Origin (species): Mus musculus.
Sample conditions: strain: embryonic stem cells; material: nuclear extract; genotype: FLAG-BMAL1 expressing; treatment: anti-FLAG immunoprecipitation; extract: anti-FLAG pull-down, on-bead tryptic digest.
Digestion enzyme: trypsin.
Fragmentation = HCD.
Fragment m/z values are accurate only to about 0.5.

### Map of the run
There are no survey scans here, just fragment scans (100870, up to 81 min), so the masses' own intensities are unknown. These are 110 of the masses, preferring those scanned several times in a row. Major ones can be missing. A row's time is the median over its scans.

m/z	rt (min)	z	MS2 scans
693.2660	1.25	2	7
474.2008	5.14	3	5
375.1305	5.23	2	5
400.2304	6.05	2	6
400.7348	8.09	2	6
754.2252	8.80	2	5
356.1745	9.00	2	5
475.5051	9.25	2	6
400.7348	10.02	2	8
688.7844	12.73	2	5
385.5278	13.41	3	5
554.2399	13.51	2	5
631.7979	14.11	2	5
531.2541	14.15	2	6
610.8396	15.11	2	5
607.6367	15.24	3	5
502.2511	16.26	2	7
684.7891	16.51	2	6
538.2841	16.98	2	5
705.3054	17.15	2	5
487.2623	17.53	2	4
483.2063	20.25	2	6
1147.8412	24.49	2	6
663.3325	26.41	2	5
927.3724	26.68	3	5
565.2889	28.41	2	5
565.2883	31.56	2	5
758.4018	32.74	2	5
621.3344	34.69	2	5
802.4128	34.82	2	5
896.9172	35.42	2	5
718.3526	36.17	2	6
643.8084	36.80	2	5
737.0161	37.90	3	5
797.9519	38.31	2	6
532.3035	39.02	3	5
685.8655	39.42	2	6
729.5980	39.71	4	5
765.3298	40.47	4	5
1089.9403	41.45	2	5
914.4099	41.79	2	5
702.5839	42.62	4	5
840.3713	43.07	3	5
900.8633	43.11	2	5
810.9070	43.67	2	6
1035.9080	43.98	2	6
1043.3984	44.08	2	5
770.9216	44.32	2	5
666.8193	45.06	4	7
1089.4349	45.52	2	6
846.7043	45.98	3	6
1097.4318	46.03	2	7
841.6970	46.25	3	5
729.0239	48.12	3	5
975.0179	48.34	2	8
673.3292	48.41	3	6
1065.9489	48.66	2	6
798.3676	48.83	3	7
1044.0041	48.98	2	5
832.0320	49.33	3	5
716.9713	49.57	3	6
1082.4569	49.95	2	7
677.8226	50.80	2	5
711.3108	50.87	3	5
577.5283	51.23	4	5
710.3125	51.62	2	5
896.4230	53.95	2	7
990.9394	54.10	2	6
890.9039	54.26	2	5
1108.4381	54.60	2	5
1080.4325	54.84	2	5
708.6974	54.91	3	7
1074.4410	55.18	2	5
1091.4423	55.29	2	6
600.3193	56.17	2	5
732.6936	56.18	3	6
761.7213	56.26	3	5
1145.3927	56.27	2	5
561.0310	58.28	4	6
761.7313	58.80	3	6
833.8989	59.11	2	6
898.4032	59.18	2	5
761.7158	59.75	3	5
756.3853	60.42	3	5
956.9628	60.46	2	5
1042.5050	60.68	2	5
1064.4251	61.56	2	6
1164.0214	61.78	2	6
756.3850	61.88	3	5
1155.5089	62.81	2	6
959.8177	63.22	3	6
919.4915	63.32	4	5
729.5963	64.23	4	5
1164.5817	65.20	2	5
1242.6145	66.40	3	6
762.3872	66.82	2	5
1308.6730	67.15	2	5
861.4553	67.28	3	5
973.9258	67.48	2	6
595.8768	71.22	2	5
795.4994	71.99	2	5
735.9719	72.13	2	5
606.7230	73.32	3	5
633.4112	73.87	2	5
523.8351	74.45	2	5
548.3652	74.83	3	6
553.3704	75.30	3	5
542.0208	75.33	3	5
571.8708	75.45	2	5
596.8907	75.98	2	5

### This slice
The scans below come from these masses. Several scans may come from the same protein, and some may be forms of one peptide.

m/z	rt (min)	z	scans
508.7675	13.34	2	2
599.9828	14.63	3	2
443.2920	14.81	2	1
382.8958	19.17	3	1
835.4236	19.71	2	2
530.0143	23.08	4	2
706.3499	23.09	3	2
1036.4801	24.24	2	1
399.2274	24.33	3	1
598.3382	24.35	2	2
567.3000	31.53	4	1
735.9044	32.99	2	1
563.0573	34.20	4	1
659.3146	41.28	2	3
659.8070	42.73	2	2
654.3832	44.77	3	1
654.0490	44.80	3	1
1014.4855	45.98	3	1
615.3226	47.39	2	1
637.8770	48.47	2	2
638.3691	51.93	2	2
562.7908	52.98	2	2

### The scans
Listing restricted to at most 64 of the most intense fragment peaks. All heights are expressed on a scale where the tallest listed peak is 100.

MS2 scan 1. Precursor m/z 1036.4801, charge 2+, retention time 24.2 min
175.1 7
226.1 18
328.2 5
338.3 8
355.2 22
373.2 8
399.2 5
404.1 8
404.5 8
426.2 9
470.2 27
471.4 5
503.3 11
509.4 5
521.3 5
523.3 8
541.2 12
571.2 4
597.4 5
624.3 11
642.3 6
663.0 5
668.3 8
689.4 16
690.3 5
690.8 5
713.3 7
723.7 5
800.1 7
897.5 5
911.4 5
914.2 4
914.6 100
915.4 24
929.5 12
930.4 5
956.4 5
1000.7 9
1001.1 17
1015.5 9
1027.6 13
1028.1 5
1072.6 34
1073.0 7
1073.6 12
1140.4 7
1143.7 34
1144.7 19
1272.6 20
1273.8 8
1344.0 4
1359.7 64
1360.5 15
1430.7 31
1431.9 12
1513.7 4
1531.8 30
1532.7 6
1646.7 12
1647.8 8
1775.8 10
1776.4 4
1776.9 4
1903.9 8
Top hit: APQEDTASEAGTPQGEVQTR [99%]
Peak labels:
mz,ion
175.1,y1
404.1,y3
426.2,b4
503.3,y4
523.3,b5-18
541.2,b5
624.3,b6-18
642.3,b6
689.4,y6
690.3,y6 iso1
713.3,b7
897.5,y8-17
911.4,b9-18
914.6,y8
915.4,y8 iso1
929.5,b9
930.4,b9 iso1
1001.1,y19^2+
1015.5,y9
1027.6,p-18^2+
1072.6,y10
1140.4,b12-18
1143.7,y11
1144.7,y11 iso1
1272.6,y12
1273.8,y12 iso1
1359.7,y13
1360.5,y13 iso1
1430.7,y14
1431.9,y14 iso1
1513.7,y15-18
1531.8,y15
1532.7,y15 iso1
1646.7,y16
1647.8,y16 iso1
1775.8,y17
1903.9,y18

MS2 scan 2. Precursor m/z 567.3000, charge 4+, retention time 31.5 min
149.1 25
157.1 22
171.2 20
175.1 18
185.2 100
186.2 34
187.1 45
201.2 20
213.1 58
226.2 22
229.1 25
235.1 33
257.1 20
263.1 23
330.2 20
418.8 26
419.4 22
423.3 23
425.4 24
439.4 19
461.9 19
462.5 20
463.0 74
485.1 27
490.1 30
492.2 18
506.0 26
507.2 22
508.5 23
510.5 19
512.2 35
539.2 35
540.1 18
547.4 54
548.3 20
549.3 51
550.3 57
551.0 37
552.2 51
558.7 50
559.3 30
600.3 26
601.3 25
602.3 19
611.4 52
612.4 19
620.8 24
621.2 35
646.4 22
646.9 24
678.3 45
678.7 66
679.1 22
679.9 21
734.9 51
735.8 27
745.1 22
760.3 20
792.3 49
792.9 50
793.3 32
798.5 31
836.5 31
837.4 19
Top hit: VLAGQTLDIN[Deamidated]M[Oxidation]AGEPKPNRPK [70%]; alternatively VLAGQTLDINM[Oxidation]AGEPKPN[Deamidated]RPK [20%]
Peak labels (best match):
mz,ion
185.2,a2
213.1,b2
226.2,y2-18
418.8,y7^2+
547.4,y10^2+
600.3,y16^3+
611.4,y5
612.4,y5 iso1
621.2,y11^2+
678.7,y12^2+
734.9,y13^2+
792.9,y14^2+
798.5,b8
836.5,y7
837.4,y7 iso1

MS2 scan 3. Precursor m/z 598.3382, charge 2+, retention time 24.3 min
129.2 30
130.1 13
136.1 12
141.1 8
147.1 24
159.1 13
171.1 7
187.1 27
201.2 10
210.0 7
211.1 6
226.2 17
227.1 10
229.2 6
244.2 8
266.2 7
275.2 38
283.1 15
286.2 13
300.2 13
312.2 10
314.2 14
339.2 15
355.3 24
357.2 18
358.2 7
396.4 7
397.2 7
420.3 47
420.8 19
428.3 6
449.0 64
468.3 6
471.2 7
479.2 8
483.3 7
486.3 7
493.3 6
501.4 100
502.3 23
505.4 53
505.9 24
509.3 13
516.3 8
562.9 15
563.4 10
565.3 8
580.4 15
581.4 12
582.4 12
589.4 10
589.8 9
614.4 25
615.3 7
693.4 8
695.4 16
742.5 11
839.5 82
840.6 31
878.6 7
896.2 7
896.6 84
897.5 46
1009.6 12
Top hit: ADLGPQLPEKK [99%]
Peak labels:
mz,ion
129.2,y1-18
147.1,y1
159.1,a2
187.1,b2
275.2,y2
300.2,b3
339.2,b4-18
357.2,b4
420.3,y7^2+
449.0,y8^2+
483.3,y4-18
501.4,y4
502.3,y4 iso1
505.4,y9^2+
562.9,y10^2+
565.3,b6-17
589.4,p-18^2+
614.4,y5
615.3,y5 iso1
695.4,b7
742.5,y6
839.5,y7
840.6,y7 iso1
878.6,y8-18
896.6,y8
897.5,y8 iso1
1009.6,y9

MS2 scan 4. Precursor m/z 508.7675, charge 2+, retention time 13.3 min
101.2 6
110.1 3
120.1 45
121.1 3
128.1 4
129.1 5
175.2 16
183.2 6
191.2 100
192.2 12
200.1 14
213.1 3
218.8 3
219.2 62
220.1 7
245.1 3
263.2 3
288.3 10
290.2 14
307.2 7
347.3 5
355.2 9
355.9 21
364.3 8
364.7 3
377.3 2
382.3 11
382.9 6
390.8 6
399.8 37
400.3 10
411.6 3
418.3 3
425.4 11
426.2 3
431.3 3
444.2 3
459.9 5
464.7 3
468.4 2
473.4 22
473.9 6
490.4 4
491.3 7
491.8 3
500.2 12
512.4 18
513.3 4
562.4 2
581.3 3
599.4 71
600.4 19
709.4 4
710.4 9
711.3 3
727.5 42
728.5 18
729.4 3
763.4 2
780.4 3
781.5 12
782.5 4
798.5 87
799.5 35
Top hit: AFAQSSHLR [99%]
Peak labels:
mz,ion
110.1,immonium H
120.1,immonium F
175.2,y1
191.2,a2
219.2,b2
288.3,y2
290.2,b3
364.3,y6^2+
399.8,y7^2+
418.3,b4
425.4,y3
473.4,y8^2+
512.4,y4
513.3,y4 iso1
581.3,y5-18
599.4,y5
600.4,y5 iso1
709.4,y6-18
710.4,y6-17
711.3,y6-17 iso1
727.5,y6
728.5,y6 iso1
780.4,y7-18
781.5,y7-17
782.5,y7-17 iso1
798.5,y7
799.5,y7 iso1

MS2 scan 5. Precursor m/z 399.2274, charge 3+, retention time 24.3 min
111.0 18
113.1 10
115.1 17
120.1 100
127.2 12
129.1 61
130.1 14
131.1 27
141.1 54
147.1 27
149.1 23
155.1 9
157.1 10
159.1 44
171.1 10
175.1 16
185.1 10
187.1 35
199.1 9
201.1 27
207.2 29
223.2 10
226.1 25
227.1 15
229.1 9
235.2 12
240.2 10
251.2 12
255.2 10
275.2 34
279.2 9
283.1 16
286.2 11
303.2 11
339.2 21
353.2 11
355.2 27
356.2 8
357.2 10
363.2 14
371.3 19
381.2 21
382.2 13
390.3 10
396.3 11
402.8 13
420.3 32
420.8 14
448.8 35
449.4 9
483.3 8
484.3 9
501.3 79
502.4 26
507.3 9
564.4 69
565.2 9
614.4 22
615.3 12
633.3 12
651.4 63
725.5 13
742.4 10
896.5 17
Same neutral mass as scan 3, at another charge and at about the same time. Shared peaks include that scan's y1, y2, y4, y5, y6, y7^2+, y8 and y8^2+.
Top hit: ADLGPQLPEKK [99%]
Peak labels:
mz,ion
129.1,y1-18
147.1,y1
159.1,a2
187.1,b2
251.2,y4^2+
275.2,y2
339.2,b4-18 or b7-18^2+
357.2,b4
420.3,y7^2+
448.8,y8^2+
483.3,y4-18
484.3,y4-17
501.3,y4
502.4,y4 iso1
614.4,y5
615.3,y5 iso1
725.5,y6-17
742.4,y6
896.5,y8

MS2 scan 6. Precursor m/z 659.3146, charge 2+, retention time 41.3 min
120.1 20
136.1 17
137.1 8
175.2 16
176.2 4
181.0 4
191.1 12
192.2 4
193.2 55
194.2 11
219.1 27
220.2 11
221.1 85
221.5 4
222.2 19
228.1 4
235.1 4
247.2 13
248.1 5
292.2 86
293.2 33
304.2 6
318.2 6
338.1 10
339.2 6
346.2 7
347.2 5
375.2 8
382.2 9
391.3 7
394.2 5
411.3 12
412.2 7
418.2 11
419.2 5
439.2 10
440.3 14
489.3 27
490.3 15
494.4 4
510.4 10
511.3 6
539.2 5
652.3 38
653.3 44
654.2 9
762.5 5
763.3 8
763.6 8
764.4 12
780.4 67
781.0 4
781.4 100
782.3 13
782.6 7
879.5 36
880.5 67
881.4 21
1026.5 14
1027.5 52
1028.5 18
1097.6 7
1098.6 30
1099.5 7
Top hit: GYAFVQYANER [99%]
Peak labels:
mz,ion
120.1,immonium F
136.1,immonium Y
175.2,y1
193.2,a2
221.1,b2
292.2,b3
304.2,y2
411.3,a4
418.2,y3
439.2,b4
440.3,y7^2+
489.3,y4
652.3,y5
762.5,y6-18
780.4,y6
879.5,y7
1026.5,y8
1097.6,y9

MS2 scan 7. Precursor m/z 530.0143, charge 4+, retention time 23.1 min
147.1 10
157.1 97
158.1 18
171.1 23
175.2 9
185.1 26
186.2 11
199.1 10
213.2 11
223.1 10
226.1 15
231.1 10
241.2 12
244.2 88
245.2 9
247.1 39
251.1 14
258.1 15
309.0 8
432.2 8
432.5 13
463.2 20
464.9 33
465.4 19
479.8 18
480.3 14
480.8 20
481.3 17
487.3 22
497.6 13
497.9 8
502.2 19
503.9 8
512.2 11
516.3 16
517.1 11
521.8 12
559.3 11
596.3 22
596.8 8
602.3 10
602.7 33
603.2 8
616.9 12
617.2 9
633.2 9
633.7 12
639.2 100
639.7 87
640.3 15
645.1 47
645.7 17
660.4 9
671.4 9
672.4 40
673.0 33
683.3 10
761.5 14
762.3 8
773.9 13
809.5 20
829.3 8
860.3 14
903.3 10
Top hit: ALQEEIDRESGKTEASEPK [99%]
Peak labels:
mz,ion
147.1,y1
157.1,a2
185.1,b2
226.1,y2-18
244.2,y2
602.7,y16^3+
645.1,y17^3+
660.4,y6
761.5,y7
762.3,y7 iso1
773.9,y14^2+

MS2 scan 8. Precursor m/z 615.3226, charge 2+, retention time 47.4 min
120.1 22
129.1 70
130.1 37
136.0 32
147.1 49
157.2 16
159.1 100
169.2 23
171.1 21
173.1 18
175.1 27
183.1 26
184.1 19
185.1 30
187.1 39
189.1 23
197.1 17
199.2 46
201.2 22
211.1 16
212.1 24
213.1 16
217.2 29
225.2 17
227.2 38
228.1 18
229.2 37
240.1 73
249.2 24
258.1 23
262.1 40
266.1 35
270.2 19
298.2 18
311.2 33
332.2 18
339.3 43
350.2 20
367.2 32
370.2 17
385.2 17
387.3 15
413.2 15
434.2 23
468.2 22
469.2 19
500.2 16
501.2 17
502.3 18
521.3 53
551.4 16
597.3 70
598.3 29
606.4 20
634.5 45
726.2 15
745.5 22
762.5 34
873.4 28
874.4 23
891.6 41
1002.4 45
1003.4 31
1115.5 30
Top hit: [Gln->pyro-Glu]-QQVEQLSSSLK [99%]
Peak labels:
mz,ion
129.1,y1-18
147.1,y1
212.1,a2
240.1,b2
311.2,a3
339.3,b3
434.2,y4
468.2,b4
521.3,y5
606.4,p-18^2+
634.5,y6
762.5,y7
891.6,y8

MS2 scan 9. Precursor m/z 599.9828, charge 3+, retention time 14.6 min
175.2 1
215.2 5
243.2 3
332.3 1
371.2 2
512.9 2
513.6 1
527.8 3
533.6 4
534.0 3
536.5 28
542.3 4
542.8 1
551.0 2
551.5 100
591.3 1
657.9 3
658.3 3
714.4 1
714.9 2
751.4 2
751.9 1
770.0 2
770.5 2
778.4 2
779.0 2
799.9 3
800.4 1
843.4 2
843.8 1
Top hit: LEQIAEEQKANPDGKK [90%]
Peak labels:
mz,ion
215.2,a2
243.2,b2
551.5,b15^3+
657.9,y12^2+
658.3,y6
778.4,y14^2+

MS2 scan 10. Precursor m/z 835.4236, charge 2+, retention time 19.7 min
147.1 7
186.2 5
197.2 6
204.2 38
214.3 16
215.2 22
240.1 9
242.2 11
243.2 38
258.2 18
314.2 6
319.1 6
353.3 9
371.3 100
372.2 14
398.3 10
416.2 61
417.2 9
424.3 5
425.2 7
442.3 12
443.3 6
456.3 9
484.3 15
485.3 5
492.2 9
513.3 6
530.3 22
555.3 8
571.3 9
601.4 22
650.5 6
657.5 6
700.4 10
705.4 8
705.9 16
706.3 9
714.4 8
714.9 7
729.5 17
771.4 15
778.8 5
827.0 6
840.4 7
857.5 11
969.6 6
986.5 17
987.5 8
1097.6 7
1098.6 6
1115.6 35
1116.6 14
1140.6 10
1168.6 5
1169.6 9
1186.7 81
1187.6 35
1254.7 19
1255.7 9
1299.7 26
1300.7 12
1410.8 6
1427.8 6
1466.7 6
Compared with scan 9, this peptide measures about 128.09 Da lighter. Recurring here: scan 9's b2. Moved by the same mass, divided by the ion's charge: scan 9's y6 to 530.3 (y5 here), y14^2+ to 714.4 (y13^2+ here).
Top hit: LEQIAEEQKANPDGK [99%]
Peak labels:
mz,ion
147.1,y1
186.2,y2-18
204.2,y2
215.2,a2
243.2,b2
319.1,y3
353.3,b3-18
371.3,b3
372.2,b3 iso1
398.3,y4-18
416.2,y4
417.2,y4 iso1
456.3,a4
484.3,b4
485.3,b4 iso1
513.3,y5-17
530.3,y5
555.3,b5
601.4,y6
650.5,y12^2+
705.4,y13-18^2+
714.4,y13^2+
729.5,y7
778.8,y14^2+
840.4,y8-17
857.5,y8
969.6,y9-17
986.5,y9
987.5,y9 iso1
1097.6,y10-18
1115.6,y10
1116.6,y10 iso1
1140.6,b10
1168.6,y11-18
1169.6,y11-17
1186.7,y11
1187.6,y11 iso1
1254.7,b11
1255.7,b11 iso1
1299.7,y12
1300.7,y12 iso1
1410.8,y13-17
1427.8,y13
1466.7,b13

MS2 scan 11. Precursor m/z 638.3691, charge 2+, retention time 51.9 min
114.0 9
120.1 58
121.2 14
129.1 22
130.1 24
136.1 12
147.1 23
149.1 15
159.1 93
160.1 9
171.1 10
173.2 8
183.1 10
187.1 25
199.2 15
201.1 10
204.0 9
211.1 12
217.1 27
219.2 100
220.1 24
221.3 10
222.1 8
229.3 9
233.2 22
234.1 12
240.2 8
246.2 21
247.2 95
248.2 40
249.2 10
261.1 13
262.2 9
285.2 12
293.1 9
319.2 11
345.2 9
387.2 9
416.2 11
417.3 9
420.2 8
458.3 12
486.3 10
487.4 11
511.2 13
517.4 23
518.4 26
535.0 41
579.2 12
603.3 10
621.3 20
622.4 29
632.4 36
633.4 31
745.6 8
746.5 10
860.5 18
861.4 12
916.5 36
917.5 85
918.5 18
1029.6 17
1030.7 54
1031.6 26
Top hit: VFIGNLN[Deamidated]TAVVK [95%]
Peak labels:
mz,ion
120.1,immonium F
129.1,y1-18
130.1,y1-17
147.1,y1
219.2,a2
229.3,y2-17 or b2-18
246.2,y2
247.2,b2
345.2,y3
416.2,y4
417.3,b4
517.4,y5
632.4,y6
745.6,y7
860.5,b8
861.4,b8 iso1
916.5,y9
1029.6,y10
1030.7,b10
1031.6,b10 iso1

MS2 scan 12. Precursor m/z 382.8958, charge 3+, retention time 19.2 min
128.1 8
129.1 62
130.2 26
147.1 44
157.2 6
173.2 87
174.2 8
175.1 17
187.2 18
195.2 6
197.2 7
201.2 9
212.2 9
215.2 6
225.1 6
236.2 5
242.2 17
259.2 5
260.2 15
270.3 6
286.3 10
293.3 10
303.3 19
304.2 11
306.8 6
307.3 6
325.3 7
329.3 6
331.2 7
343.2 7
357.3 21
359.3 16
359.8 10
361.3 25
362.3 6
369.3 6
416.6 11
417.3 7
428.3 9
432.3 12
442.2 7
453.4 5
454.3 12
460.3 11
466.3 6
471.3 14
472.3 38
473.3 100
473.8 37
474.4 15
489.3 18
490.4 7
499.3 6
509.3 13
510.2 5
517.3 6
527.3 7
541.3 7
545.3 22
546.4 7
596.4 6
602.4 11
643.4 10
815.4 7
Top hit: LKSSELQTIK [99%]
Peak labels:
mz,ion
129.1,y1-18
147.1,y1
242.2,b2
260.2,y2
329.3,b3
343.2,y3-18
357.3,y6-18^2+
361.3,y3
362.3,y3 iso1
453.4,y8^2+
471.3,y4-18
472.3,y4-17
489.3,y4
490.4,y4 iso1
527.3,b5-18
545.3,b5
546.4,b5 iso1
602.4,y5

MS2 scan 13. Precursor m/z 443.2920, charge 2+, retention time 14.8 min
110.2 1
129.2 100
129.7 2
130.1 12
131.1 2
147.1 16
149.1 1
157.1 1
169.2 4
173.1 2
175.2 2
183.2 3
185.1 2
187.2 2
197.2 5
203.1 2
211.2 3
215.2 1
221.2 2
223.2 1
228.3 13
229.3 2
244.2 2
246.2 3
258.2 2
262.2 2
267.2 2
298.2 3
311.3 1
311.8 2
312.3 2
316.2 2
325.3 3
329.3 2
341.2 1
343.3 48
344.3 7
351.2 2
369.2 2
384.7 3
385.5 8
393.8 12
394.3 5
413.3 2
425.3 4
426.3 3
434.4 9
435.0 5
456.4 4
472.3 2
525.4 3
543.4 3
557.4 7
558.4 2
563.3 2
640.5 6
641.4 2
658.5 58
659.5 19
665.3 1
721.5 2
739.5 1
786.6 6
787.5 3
Top hit: VKTTIPVK [99%]
Peak labels:
mz,ion
129.2,y1-18
147.1,y1
211.2,b2-17
228.3,b2
246.2,y2
325.3,y3-18
329.3,b3
343.3,y3
393.8,y7^2+
413.3,b4-17
434.4,p-18^2+
456.4,y4
525.4,b5-18
543.4,b5
557.4,y5
558.4,y5 iso1
658.5,y6
659.5,y6 iso1
786.6,y7
787.5,y7 iso1

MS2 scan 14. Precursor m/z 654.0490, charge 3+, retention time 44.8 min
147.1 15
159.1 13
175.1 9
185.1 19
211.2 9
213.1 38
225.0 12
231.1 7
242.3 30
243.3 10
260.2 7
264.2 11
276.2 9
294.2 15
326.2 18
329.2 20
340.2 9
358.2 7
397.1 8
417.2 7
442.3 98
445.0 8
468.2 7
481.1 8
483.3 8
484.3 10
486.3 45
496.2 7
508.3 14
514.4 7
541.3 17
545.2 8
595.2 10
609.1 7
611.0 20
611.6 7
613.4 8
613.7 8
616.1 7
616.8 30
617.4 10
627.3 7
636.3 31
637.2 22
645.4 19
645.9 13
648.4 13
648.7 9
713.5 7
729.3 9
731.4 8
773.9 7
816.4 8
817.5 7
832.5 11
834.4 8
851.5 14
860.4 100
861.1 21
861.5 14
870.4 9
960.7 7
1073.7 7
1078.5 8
Against scan 12, the neutral mass is about 813.46 Da heavier. Shared peaks include that scan's b2, b3, b5, y1 and y2. Shifted by that mass, divided by the ion's charge: that scan's y8^2+ to 860.4 (y15^2+ here).
Top hit: LKSSELQTIKTELTQIK [99%]
Peak labels:
mz,ion
147.1,y1
242.3,b2
260.2,y2
329.2,b3
481.1,y8^2+
545.2,b5
616.8,y16^3+
648.4,p-18^3+
713.5,y6-18
731.4,y6
816.4,y14^2+
832.5,y7
860.4,y15^2+
960.7,y8
1073.7,y9

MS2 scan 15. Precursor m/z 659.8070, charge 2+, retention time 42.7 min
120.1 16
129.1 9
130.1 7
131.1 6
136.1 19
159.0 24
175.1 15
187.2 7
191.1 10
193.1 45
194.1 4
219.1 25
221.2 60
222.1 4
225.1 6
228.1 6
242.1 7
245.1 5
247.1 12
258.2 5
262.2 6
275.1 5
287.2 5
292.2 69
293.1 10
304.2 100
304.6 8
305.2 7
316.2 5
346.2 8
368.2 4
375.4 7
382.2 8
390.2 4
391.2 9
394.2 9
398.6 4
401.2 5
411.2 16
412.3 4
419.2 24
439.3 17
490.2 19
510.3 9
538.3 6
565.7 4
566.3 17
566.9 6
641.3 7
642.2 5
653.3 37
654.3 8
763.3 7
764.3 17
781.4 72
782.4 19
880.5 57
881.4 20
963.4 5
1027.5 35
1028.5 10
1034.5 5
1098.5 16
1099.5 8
Compared with scan 6, this peptide measures about 0.98 Da heavier. Recurring here: scan 6's b2, b3, b4, y1 and y2.
Top hit: GYAFVQYAN[Deamidated]ER [99%]
Peak labels:
mz,ion
120.1,immonium F
136.1,immonium Y
175.1,y1
193.1,a2
221.2,b2
275.1,b3-17
287.2,y2-17
292.2,b3
304.2,y2
382.2,y6-18^2+
391.2,y6^2+
401.2,y3-18
411.2,a4
419.2,y3
439.3,b4
490.2,y4
510.3,a5
538.3,b5
653.3,y5
654.3,y5 iso1
763.3,y6-18
764.3,y6-17
781.4,y6
782.4,y6 iso1
880.5,y7
881.4,y7 iso1
1027.5,y8
1028.5,y8 iso1
1098.5,y9
1099.5,y9 iso1

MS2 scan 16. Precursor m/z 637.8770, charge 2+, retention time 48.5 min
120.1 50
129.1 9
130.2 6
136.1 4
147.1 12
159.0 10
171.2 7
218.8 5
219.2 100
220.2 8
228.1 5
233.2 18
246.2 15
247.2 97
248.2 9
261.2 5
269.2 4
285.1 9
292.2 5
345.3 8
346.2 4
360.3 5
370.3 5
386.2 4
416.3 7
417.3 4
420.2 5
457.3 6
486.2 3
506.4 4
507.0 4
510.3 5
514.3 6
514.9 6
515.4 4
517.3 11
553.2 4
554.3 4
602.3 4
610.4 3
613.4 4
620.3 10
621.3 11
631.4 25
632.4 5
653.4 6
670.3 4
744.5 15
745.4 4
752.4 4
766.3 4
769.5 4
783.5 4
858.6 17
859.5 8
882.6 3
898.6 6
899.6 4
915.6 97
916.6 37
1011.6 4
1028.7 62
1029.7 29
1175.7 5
Against scan 11, this peptide measures about 0.98 Da lighter. Shared peaks include that scan's b2, b4, y1, y2, y3, y4 and y5.
Top hit: VFIGNLNTAVVK [99%]
Peak labels:
mz,ion
120.1,immonium F
129.1,y1-18
147.1,y1
219.2,a2
228.1,y2-18
246.2,y2
247.2,b2
345.3,y3
360.3,b3
416.3,y4
417.3,b4
514.3,b5-17
514.9,y10^2+
517.3,y5
613.4,y6-18
631.4,y6
632.4,y6 iso1
744.5,y7
745.4,y7 iso1
858.6,y8
859.5,b8
898.6,y9-17
899.6,y9-17 iso1
915.6,y9
916.6,y9 iso1
1028.7,y10
1175.7,y11

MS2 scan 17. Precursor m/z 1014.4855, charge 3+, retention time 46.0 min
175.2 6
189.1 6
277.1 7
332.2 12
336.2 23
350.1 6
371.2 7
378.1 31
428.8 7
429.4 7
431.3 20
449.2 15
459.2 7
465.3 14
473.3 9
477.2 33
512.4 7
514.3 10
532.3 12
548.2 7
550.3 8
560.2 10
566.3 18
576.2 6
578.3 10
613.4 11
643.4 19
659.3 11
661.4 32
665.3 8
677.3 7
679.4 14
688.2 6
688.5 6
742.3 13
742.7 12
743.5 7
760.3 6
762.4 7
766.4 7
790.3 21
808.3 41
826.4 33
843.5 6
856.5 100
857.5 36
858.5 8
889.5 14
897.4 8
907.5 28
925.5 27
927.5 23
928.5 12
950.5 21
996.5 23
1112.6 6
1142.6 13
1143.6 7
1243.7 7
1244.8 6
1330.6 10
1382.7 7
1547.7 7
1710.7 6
Top hit: KLELEEPDSANSSFYSTQSAPASQANLR with an M+1 precursor [80%]; alternatively KLELEEPDSAN[Deamidated]SSFYSTQSAPASQANLR [5%]
Peak labels (best match):
mz,ion
175.2,y1
371.2,b3
428.8,y8^2+
473.3,y4
613.4,b5
688.5,y6
742.3,b6
856.5,y8
857.5,y8 iso1
927.5,y9
928.5,y9 iso1
996.5,y10-18
1112.6,b10
1142.6,y11
1143.6,y11 iso1
1243.7,y12
1244.8,y12 iso1
1330.6,y13
1382.7,b13-18
1547.7,b14
1710.7,b15

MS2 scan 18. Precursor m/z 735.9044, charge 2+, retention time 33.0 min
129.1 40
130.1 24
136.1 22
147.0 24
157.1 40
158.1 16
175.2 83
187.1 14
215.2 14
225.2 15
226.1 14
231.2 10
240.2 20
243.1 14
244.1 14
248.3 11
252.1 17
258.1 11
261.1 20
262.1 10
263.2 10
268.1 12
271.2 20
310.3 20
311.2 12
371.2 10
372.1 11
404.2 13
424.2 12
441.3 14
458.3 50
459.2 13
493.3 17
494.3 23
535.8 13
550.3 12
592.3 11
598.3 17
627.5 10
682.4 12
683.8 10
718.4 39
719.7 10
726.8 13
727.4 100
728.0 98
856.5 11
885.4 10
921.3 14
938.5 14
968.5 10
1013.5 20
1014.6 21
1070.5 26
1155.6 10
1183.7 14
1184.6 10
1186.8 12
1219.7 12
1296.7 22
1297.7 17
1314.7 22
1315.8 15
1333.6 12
Top hit: RQALEQSAEGLIR [99%]
Peak labels:
mz,ion
129.1,a1
157.1,y1-18
175.2,y1
268.1,b2-17
271.2,y2-17
441.3,y4-17 or a4
458.3,y4
459.2,y4 iso1
535.8,b10^2+
592.3,b11^2+
598.3,b5
726.8,p-18^2+
856.5,y8-17 or a8
1013.5,b9
1070.5,b10
1155.6,a11
1183.7,b11
1184.6,b11 iso1
1186.8,y11
1296.7,b12
1314.7,y12
1315.8,y12 iso1

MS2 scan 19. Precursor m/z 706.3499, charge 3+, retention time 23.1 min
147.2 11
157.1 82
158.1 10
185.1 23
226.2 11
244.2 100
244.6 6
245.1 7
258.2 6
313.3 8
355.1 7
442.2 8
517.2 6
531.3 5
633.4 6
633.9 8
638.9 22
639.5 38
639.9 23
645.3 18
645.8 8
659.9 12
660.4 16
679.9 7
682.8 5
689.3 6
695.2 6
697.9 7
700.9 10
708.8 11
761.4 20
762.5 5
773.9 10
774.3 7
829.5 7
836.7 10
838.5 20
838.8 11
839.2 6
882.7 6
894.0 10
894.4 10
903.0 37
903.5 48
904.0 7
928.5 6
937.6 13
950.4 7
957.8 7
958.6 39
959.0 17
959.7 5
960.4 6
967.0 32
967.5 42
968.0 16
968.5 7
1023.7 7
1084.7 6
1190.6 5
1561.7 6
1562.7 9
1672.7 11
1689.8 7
Same neutral mass as scan 7, in a different charge state and at about the same time. The peaks in common include scan 7's b2, y1, y2, y7, y14^2+ and y17^3+.
Top hit: ALQEEIDRESGKTEASEPK [99%]
Peak labels:
mz,ion
147.2,y1
157.1,a2
185.1,b2
226.2,y2-18
244.2,y2
313.3,b3
517.2,y10^2+
531.3,y5
645.3,y17^3+
659.9,y12^2+
682.8,y18^3+
708.8,y13-17^2+ or y13-18^2+
761.4,y7
762.5,y7 iso1
773.9,y14^2+
838.5,y15^2+
894.0,y16-18^2+
903.0,y16^2+
937.6,b17^2+
967.5,y17^2+
1023.7,y18^2+
1084.7,b9

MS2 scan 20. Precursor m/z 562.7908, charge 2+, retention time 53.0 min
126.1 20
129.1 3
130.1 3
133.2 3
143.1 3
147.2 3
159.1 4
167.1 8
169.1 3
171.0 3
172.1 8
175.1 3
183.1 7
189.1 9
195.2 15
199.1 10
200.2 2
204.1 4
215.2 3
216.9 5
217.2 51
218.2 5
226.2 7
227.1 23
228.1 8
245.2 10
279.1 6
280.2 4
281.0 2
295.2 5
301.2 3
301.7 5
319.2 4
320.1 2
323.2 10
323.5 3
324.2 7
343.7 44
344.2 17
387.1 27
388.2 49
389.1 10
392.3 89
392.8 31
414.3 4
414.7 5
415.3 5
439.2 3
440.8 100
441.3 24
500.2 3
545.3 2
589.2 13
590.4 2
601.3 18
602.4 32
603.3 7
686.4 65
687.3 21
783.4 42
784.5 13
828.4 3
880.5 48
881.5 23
Top hit: MLPPPPMWR [80%]
Peak labels:
mz,ion
159.1,immonium W
175.1,y1
217.2,a2
227.1,b2-18
245.2,b2
295.2,y4^2+
343.7,y5^2+
392.3,y6^2+
439.2,b4
440.8,y7^2+
589.2,y4
590.4,y4 iso1
686.4,y5
687.3,y5 iso1
783.4,y6
784.5,y6 iso1
880.5,y7
881.5,y7 iso1

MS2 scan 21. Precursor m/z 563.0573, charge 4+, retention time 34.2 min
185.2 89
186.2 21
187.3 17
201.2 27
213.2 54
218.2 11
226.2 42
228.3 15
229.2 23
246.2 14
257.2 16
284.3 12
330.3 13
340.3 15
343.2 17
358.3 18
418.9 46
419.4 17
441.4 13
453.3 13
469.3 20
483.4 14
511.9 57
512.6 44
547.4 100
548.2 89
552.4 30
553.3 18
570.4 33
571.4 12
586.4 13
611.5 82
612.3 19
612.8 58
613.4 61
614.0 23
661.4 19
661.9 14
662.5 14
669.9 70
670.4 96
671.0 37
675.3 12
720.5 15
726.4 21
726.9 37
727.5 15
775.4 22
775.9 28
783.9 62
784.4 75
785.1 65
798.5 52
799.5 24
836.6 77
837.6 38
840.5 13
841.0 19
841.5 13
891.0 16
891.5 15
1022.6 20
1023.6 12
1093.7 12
Top hit: VLAGQTLDINMAGEPKPNRPK [99%]
Peak labels:
mz,ion
185.2,a2
213.2,b2
226.2,y2-18
284.3,b3
418.9,y7^2+
469.3,b5
483.4,y8^2+
511.9,y9^2+
547.4,y10^2+
552.4,b6-18
570.4,b6
571.4,b6 iso1
611.5,y5
612.3,y5 iso1
612.8,y11^2+
669.9,y12^2+
726.4,y13^2+
783.9,y14^2+
798.5,b8
799.5,b8 iso1
836.6,y7
837.6,y7 iso1
840.5,y15^2+
891.0,y16^2+
1022.6,y9
1023.6,y9 iso1
1093.7,y10

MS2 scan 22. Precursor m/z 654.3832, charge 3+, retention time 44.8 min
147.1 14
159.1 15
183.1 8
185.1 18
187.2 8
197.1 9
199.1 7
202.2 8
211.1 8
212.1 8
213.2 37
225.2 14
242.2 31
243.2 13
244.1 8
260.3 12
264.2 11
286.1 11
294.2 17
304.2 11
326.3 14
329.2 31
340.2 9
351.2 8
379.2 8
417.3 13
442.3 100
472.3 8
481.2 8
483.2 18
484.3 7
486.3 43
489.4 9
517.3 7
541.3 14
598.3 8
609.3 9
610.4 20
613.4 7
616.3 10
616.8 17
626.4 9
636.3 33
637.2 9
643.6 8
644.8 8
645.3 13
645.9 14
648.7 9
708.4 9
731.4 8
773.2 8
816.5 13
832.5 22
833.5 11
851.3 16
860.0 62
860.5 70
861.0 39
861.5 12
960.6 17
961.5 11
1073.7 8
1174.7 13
Top hit: LKSSELQTIKTELTQIK with an M+1 precursor [99%]
Peak labels:
mz,ion
147.1,y1
225.2,b2-17
242.2,b2
260.3,y2
329.2,b3
481.2,y8^2+
489.4,y4
517.3,a5
708.4,y12^2+
731.4,y6
773.2,y13^2+
816.5,y14^2+
832.5,y7
833.5,y7 iso1
860.0,y15^2+
960.6,y8
961.5,y8 iso1
1073.7,y9
1174.7,y10

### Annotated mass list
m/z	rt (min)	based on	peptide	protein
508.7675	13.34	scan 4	AFAQSSHLR	Predicted gene 14391 (A2ART0)
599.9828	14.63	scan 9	LEQIAEEQKANPDGKK	Raly
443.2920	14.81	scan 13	VKTTIPVK	Raly
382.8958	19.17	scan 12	LKSSELQTIK	Raly
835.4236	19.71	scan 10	LEQIAEEQKANPDGK	Raly
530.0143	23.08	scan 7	ALQEEIDRESGKTEASEPK	Knop1
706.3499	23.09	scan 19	ALQEEIDRESGKTEASEPK	Knop1
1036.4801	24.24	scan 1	APQEDTASEAGTPQGEVQTR	Raly
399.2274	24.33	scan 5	ADLGPQLPEKK	Knop1
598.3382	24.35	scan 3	ADLGPQLPEKK	Knop1
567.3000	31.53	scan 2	VLAGQTLDIN[Deamidated]M[Oxidation]AGEPKPNRPK (site uncertain)	Raly
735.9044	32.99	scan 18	RQALEQSAEGLIR	Knop1
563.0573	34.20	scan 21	VLAGQTLDINMAGEPKPNRPK	Raly
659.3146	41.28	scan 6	GYAFVQYANER	Raly
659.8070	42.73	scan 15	GYAFVQYAN[Deamidated]ER	Raly
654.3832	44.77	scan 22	LKSSELQTIKTELTQIK with an M+1 precursor	Raly
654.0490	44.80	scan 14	LKSSELQTIKTELTQIK	Raly
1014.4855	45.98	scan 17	KLELEEPDSANSSFYSTQSAPASQANLR with an M+1 precursor (uncertain)	Numa1
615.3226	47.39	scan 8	[Gln->pyro-Glu]-QQVEQLSSSLK	Numa1
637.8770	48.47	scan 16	VFIGNLNTAVVK	Raly
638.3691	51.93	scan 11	VFIGNLN[Deamidated]TAVVK	Raly
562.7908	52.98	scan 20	MLPPPPMWR (uncertain)	Rnps1, if the peptide is right

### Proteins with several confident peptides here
- Scans 1, 2, 6, 9, 10, 11, 12, 13, 14, 15, 16, 21 and 22: 9 peptides of RNA-binding protein Raly (Raly, Q64012). These scans cover residues 23-34, 56-66, 79-99, 158-165, 182-198, 208-223 and 263-282 of its 312 residues.
- Scans 3, 5, 7, 18 and 19: 3 peptides of Lysine-rich nucleolar protein 1 (Knop1, Q9Z2Q2). These scans cover residues 8-18, 107-119 and 338-356 of its 478 residues.
- Scans 8 and 17: 2 peptides of Nuclear mitotic apparatus protein 1 (Numa1, E9Q7G0). These scans cover residues 545-555 and 1804-1831 of its 2094 residues.